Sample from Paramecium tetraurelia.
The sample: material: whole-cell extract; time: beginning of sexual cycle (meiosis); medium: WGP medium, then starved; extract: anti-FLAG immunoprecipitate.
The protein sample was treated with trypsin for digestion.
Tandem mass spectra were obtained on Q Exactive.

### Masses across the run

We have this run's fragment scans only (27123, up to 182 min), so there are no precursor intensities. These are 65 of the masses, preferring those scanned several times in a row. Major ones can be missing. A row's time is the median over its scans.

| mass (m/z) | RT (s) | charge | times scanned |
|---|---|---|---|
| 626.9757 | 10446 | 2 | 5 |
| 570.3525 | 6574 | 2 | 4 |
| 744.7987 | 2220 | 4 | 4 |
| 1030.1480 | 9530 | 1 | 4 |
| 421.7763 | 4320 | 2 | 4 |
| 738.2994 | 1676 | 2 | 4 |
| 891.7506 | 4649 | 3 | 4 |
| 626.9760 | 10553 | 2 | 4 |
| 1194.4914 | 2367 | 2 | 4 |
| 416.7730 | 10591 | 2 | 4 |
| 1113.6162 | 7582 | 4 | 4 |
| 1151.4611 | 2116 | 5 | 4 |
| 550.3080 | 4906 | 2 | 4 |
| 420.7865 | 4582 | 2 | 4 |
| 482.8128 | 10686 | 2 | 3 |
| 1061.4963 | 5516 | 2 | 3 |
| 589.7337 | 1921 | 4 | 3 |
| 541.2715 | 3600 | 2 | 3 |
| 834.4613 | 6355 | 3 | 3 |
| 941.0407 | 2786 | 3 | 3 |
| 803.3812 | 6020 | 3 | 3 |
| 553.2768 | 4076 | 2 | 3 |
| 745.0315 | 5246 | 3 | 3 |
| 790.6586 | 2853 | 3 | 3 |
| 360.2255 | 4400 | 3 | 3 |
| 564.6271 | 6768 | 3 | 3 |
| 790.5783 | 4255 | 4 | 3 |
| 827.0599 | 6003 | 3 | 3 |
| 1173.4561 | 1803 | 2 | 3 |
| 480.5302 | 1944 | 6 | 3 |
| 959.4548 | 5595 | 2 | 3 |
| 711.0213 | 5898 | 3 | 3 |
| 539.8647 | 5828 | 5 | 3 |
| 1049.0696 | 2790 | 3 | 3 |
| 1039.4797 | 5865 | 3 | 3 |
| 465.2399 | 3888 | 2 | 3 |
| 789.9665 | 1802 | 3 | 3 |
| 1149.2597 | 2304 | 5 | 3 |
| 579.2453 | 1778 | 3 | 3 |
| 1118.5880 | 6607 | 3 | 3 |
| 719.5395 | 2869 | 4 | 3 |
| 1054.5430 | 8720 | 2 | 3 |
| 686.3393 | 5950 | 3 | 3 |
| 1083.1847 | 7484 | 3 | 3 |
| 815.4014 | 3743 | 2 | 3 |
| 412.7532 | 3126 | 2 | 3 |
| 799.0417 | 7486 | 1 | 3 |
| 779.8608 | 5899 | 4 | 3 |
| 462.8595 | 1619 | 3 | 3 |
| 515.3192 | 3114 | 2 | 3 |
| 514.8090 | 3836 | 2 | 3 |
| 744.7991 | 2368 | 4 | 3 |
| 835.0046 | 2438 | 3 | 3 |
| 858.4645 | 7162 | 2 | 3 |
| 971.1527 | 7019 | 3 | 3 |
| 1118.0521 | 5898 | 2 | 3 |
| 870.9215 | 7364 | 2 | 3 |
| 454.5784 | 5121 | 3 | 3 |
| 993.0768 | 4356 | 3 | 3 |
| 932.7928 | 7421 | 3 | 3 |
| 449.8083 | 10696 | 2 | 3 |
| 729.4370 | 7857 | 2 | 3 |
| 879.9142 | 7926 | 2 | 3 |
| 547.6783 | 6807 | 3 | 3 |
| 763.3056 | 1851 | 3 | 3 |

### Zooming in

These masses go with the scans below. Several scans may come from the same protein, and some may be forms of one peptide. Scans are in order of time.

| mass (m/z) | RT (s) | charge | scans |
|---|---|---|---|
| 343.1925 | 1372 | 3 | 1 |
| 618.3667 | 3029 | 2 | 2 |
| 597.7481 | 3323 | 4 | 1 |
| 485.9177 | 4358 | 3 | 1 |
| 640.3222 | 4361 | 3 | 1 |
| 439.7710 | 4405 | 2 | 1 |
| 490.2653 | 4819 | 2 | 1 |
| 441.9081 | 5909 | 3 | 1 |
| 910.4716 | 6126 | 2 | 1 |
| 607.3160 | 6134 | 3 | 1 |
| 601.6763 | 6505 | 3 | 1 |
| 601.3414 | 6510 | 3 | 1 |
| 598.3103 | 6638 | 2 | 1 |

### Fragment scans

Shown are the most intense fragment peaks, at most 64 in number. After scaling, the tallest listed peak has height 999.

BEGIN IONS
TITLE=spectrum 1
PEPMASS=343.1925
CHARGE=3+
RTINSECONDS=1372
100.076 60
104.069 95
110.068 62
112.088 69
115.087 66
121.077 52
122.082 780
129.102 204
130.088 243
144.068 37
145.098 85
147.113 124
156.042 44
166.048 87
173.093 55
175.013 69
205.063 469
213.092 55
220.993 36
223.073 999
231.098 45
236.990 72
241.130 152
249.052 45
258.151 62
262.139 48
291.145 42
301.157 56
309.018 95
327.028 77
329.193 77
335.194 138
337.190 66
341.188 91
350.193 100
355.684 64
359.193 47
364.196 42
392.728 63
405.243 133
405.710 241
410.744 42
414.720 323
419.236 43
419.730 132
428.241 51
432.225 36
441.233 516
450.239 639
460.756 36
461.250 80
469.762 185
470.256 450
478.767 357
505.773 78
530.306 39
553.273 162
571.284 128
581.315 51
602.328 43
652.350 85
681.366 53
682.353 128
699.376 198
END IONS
ID: ATRPSRPDK, very high, 99%
Peak assignments:
y1 147.113
y2 262.139
y3 359.193
y4^2+ 258.151
y5 602.328
y6 699.376
y6^2+ 350.193
y7^2+ 428.241
y8^2+ 478.767
b2 173.093
b3 329.193
b6^2+ 335.194
b8^2+ 441.233
y1-H2O 129.102
y1-NH3 130.088
y6-H2O 681.366
y6-NH3 682.353
y7-H2O^2+ 419.236
y7-NH3^2+ 419.730
y8-H2O^2+ 469.762
y8-NH3^2+ 470.256
b6-NH3 652.350
b8-H2O^2+ 432.225
a2 145.098
precursor-H2O^3+ 337.190
internal PSRPD 553.273
imm R-NH3 112.088

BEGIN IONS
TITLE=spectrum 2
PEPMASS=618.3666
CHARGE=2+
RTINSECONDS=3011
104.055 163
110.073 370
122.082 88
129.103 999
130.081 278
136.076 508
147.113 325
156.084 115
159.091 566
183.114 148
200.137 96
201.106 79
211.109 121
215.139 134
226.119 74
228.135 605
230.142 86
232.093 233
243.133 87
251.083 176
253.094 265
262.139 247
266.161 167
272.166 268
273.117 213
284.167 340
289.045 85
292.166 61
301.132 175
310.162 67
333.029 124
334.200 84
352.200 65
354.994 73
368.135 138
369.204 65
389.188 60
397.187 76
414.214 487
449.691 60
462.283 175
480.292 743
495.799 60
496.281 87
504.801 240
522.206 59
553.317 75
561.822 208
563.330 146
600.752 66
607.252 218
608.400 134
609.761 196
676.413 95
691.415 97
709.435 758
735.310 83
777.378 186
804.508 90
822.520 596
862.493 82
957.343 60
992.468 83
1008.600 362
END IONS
ID: INWITKPVHK, very high, 99%
Peak assignments:
y1 147.113
y2 284.167
y4 480.292
y6 709.435
y7 822.520
y8 1008.600
y8^2+ 504.801
y9^2+ 561.822
b2 228.135
b3 414.214
y1-H2O 129.103
y2-H2O 266.161
y4-H2O 462.283
y6-H2O 691.415
y7-H2O 804.508
y8-H2O^2+ 495.799
y9-NH3^2+ 553.317
b2-NH3 211.109
b3-NH3 397.187
a2 200.137
internal IT 215.139
internal NW 301.132
imm H 110.073
imm W 159.091

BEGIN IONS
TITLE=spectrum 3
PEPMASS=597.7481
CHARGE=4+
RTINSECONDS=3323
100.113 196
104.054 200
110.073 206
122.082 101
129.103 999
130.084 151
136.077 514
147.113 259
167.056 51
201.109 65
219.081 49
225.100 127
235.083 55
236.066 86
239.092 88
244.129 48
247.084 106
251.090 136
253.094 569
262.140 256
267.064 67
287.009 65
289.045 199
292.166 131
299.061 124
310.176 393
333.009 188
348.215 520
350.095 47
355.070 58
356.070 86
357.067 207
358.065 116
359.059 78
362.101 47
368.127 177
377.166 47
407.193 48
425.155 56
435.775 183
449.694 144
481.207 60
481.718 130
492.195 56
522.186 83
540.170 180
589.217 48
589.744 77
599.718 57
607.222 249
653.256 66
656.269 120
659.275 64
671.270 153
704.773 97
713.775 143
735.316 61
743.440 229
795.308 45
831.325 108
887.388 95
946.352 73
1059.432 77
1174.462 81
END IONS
ID: no confident match

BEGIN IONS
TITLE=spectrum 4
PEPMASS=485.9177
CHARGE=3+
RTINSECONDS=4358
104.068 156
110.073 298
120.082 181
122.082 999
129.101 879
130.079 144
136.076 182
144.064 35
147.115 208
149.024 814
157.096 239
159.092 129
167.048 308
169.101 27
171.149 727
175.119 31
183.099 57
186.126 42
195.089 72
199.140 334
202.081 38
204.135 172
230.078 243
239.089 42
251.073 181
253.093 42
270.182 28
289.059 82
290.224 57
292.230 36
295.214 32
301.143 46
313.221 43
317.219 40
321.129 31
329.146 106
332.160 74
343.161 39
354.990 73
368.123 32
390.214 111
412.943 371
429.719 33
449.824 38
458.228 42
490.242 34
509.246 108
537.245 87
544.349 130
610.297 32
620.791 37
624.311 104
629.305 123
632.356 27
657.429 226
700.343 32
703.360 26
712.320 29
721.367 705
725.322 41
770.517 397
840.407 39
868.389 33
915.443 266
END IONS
ID: VVNDLGHPSFWGK, high, 85%; alternatively VVNDIGHPSFWGK, very low, 15%
I/L variants: identical fragment masses.
Peak assignments, assuming the first:
y1 147.115
y2 204.135
y3 390.214
y5 624.311
y6 721.367
y7^2+ 429.719
y8 915.443
y8^2+ 458.228
y11^2+ 629.305
y1-H2O 129.101
y2-H2O 186.126
y6-H2O 703.360
y7-H2O 840.407
y11-NH3^2+ 620.791
a2 171.149
internal VND 329.146
internal PSF 332.160
internal NDL 343.161
imm H 110.073
imm F 120.082
imm W 159.092
Likely co-fragmented peptide: AKLLGGLGLK (2+, m/z 485.33): y3 317.219, y6 544.349, y7 657.429, y8 770.517

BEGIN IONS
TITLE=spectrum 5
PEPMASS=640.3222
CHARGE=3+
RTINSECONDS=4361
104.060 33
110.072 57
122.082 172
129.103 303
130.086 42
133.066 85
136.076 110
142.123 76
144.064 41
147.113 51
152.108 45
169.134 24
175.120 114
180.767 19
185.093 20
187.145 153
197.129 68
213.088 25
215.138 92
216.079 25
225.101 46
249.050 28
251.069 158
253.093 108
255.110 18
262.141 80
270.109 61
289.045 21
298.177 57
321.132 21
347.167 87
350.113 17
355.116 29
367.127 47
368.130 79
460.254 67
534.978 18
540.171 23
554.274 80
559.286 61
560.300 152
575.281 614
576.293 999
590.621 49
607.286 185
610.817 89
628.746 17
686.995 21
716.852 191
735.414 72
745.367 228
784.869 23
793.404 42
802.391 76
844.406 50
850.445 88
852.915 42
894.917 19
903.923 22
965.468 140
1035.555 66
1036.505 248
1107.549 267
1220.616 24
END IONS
ID: LTTNGPDLAADDKFIGDR, very high, 99%
Peak assignments:
y1 175.120
y3 347.167
y4 460.254
y6 735.414
y7 850.445
y8 965.468
y9 1036.505
y10 1107.549
y10^2+ 554.274
y11 1220.616
y11^2+ 610.817
y13^2+ 716.852
y14^2+ 745.367
y15^2+ 802.391
y16^2+ 852.915
b2 215.138
y16-NH3^2+ 844.406
y17-NH3^2+ 894.917
b2-H2O 197.129
b3-H2O 298.177
a2 187.145
internal GPD 270.109

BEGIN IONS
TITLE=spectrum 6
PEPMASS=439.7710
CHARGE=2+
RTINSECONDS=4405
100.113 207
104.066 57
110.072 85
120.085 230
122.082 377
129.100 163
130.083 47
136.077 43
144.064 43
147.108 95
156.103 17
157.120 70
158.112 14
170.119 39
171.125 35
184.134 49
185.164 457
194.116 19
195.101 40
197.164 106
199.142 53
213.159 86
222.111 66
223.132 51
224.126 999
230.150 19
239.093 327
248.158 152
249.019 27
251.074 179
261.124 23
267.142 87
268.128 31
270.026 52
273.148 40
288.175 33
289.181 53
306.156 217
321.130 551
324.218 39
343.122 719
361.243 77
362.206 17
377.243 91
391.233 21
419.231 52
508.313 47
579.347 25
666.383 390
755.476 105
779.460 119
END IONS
ID: VLSAFLTK, very high, 99%
Peak assignments:
y2 248.158
y3 361.243
y4 508.313
y5 579.347
y6 666.383
y7 779.460
b2 213.159
y2-H2O 230.150
a2 185.164

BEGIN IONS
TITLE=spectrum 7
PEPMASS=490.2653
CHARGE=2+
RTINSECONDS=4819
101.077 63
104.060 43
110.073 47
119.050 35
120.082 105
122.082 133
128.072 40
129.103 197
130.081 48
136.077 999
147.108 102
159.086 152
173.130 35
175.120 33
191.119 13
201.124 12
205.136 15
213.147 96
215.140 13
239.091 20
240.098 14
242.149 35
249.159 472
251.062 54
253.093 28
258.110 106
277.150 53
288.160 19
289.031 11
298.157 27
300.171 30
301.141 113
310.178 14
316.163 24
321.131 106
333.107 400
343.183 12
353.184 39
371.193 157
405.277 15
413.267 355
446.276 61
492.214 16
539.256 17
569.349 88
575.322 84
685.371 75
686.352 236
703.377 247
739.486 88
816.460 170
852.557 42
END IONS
ID: YLQELWK, high, 95%
Peak assignments:
y3 446.276
y4 575.322
y4^2+ 288.160
y5 703.377
y6 816.460
b2 277.150
y1-H2O 129.103
y2-NH3 316.163
y5-H2O 685.371
y5-NH3 686.352
y5-H2O^2+ 343.183
a2 249.159
internal QE-H2O 240.098
internal LQ 242.149
internal QE 258.110
internal LW 300.171
internal LQE-H2O 353.184
internal LQE 371.193
imm Y 136.077

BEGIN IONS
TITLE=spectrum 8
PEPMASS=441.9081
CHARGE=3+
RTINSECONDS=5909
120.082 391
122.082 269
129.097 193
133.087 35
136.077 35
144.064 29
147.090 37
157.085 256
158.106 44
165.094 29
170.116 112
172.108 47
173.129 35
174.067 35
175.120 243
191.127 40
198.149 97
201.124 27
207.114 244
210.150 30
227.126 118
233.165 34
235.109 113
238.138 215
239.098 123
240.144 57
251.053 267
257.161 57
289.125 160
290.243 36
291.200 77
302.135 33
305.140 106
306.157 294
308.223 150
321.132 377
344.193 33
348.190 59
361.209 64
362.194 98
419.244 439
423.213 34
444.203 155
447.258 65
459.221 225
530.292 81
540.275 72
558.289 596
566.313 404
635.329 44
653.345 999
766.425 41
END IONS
ID: KQSDVLSFIMR, very high, 99%
Peak assignments:
y1 175.120
y2 306.157
y3 419.244
y4 566.313
y5 653.345
y6 766.425
b2 257.161
b3 344.193
b4 459.221
b5 558.289
y5-H2O 635.329
b5-H2O 540.275
a5 530.292
internal LS-CO 173.129
internal LS 201.124
internal SF-CO 207.114
internal SF 235.109
internal SDV 302.135
internal LSF 348.190
internal VLSF 447.258
imm F 120.082

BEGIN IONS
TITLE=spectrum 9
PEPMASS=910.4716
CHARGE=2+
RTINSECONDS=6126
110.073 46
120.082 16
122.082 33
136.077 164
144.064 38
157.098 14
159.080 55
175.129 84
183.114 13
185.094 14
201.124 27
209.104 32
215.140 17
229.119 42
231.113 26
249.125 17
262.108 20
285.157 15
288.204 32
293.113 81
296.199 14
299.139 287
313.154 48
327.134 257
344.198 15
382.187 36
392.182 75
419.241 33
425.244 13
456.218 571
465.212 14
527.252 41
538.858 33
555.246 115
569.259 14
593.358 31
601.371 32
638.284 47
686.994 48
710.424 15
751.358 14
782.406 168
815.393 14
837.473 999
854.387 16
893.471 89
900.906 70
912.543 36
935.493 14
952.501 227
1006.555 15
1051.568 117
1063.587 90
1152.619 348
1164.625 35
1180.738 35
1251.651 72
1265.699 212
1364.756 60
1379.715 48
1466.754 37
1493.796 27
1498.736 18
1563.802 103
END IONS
ID: YYEVITVDPFHPAIR, very high, 99%
Peak assignments:
y2 288.204
y5 593.358
y7 837.473
y7^2+ 419.241
y8 952.501
y9 1051.568
y10 1152.619
y11 1265.699
b2 327.134
b4 555.246
a2 299.139
a4 527.252
internal TV-H2O 183.114
internal TV 201.124
internal IT 215.140
internal EV 229.119
internal YE 293.113
internal PFH 382.187
internal YEV 392.182
imm H 110.073
imm F 120.082
imm Y 136.077

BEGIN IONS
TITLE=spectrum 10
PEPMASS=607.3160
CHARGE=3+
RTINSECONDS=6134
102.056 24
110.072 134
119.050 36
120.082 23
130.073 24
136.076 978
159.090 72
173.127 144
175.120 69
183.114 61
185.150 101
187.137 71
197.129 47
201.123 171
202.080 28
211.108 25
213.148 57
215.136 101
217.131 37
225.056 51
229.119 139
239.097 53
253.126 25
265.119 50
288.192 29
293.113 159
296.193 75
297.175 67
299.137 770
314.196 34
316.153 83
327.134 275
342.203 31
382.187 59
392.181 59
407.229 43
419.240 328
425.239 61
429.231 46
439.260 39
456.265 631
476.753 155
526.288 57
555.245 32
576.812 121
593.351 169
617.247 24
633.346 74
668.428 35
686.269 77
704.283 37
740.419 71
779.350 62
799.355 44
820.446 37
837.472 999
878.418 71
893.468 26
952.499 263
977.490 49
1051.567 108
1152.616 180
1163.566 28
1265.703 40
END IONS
The same neutral mass as scan 9, in a different charge state and at about the same time. Recurring here: that scan's b4, y5, y7, y7^2+, y8, y9, y10 and y11.
ID: YYEVITVDPFHPAIR, very high, 99%
Peak assignments:
y1 175.120
y5 593.351
y6 740.419
y7 837.472
y7^2+ 419.240
y8 952.499
y8^2+ 476.753
y9 1051.567
y9^2+ 526.288
y10 1152.616
y10^2+ 576.812
y11 1265.703
b2 327.134
b4 555.245
y7-NH3 820.446
a2 299.137
internal TV-CO 173.127
internal TV-H2O 183.114
internal TV 201.123
internal EV-H2O 211.108
internal EV 229.119
internal YE-CO 265.119
internal YE 293.113
internal TVD 316.153
internal EVI 342.203
internal PFH 382.187
internal YEV 392.181
internal ITVD 429.231
imm E 102.056
imm H 110.072
imm F 120.082
imm Y 136.076

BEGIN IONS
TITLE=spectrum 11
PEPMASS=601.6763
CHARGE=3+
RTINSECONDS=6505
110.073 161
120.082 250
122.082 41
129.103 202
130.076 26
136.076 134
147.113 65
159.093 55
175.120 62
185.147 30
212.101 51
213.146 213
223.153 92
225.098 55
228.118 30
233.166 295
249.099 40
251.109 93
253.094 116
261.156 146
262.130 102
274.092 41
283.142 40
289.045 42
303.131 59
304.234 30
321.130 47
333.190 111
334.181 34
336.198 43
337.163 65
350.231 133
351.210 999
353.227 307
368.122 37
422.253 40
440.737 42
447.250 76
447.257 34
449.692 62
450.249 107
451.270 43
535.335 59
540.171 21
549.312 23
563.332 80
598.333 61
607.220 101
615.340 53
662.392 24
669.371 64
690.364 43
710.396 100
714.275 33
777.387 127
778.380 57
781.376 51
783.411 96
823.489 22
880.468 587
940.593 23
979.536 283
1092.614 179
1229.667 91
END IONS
ID: IFIAQHIVPNAFYLR picked at isotope +1, very high, 99%
Peak assignments:
y1 175.120
y3 451.270
y4 598.333
y5 669.371
y6 783.411
y7 880.468
y7^2+ 440.737
y8 979.536
y9 1092.614
y10 1229.667
y10^2+ 615.340
b2 261.156
b6 710.396
b7 823.489
a2 233.166
internal PNA 283.142
internal AQH 337.163
imm H 110.073
imm F 120.082
imm Y 136.076

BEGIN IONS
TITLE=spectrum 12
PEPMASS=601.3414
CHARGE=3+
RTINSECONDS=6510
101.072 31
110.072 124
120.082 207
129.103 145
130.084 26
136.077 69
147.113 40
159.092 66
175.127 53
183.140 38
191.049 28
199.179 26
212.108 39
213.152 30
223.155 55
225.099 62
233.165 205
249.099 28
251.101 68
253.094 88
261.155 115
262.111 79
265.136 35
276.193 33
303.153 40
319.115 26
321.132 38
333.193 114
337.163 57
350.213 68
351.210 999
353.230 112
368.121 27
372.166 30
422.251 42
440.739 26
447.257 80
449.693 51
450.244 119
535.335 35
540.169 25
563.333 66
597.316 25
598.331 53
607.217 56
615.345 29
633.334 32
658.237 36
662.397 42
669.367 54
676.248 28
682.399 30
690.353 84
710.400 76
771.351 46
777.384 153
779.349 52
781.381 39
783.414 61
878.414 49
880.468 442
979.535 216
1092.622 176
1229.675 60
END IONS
ID: IFIAQHIVPNAFYLR, very high, 99%
Peak assignments:
y4 598.331
y5 669.367
y6 783.414
y7 880.468
y7^2+ 440.739
y8 979.535
y9 1092.622
y10 1229.675
y10^2+ 615.345
b2 261.155
b6 710.400
a2 233.165
a6 682.399
internal AQH 337.163
internal IAQH 450.244
imm Q 101.072
imm H 110.072
imm F 120.082
imm Y 136.077

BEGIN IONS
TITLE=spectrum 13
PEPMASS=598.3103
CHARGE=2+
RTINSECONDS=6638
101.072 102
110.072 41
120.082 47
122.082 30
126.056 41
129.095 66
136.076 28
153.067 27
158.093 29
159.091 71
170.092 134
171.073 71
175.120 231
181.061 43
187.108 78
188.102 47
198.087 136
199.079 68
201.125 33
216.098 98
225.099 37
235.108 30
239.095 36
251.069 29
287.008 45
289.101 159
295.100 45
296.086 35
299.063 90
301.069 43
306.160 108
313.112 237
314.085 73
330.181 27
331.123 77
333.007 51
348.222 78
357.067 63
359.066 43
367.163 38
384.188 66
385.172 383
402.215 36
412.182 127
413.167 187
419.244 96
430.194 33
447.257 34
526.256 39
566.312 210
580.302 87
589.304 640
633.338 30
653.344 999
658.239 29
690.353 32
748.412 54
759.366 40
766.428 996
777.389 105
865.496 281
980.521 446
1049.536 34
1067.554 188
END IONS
Compared with scan 8, this peptide measures about 128.10 Da lighter. The peaks in common include scan 8's y1, y2, y3, y4, y5 and y6. Moved by the same mass: scan 8's b3 to 216.098 (b2 here), b4 to 331.123 (b3 here), b5 to 430.194 (b4 here).
ID: QSDVLSFIMR, very high, 99%
Peak assignments:
y1 175.120
y2 306.160
y3 419.244
y4 566.312
y5 653.344
y6 766.428
y7 865.496
y8 980.521
y9 1067.554
b2 216.098
b3 331.123
b4 430.194
y1-NH3 158.093
y3-NH3 402.215
y6-H2O 748.412
y9-H2O 1049.536
b2-H2O 198.087
b3-H2O 313.112
b4-H2O 412.182
b4-NH3 413.167
b5-NH3 526.256
b7-H2O 759.366
a1 101.072
a2 188.102
precursor-H2O^2+ 589.304
internal LS 201.125
internal SF 235.108
internal VLSF 447.257
imm F 120.082

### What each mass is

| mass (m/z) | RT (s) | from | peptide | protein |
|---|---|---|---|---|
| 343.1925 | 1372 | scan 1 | ATRPSRPDK | Ribosomal protein L15 (A0BVY0) |
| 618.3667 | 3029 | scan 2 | INWITKPVHK | Ribosomal protein L15 (A0BVY0) |
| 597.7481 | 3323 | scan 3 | unassigned | - |
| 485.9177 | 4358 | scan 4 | VVNDLGHPSFWGK | LamG-like jellyroll fold domain-containing protein (A0C944) |
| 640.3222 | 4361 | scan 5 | LTTNGPDLAADDKFIGDR | LamG-like jellyroll fold domain-containing protein (A0C944) |
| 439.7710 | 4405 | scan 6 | VLSAFLTK | LamG-like jellyroll fold domain-containing protein (A0C944) |
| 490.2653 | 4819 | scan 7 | YLQELWK | Ribosomal protein L15 (A0BVY0) |
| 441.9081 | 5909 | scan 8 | KQSDVLSFIMR | Ribosomal protein L15 (A0BVY0) |
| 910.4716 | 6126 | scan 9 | YYEVITVDPFHPAIR | Ribosomal protein L15 (A0BVY0) |
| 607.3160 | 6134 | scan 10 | YYEVITVDPFHPAIR | Ribosomal protein L15 (A0BVY0) |
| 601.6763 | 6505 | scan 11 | IFIAQHIVPNAFYLR picked at isotope +1 | LamG-like jellyroll fold domain-containing protein (A0C944) |
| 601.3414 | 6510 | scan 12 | IFIAQHIVPNAFYLR | LamG-like jellyroll fold domain-containing protein (A0C944) |
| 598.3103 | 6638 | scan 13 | QSDVLSFIMR | Ribosomal protein L15 (A0BVY0) |

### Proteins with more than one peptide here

- Scans 1, 2, 7, 8, 9, 10 and 13: 6 peptides of Ribosomal protein L15 (GSPATT00032549001, A0BVY0). These scans cover residues 6-12, 14-24, 39-47, 129-143 and 148-157 of its 204 residues.
- Scans 4, 5, 6, 11 and 12: 4 peptides of LamG-like jellyroll fold domain-containing protein (GSPATT00006617001, A0C944). These scans cover residues 862-869, 1057-1074 and 1137-1164 of its 1223 residues.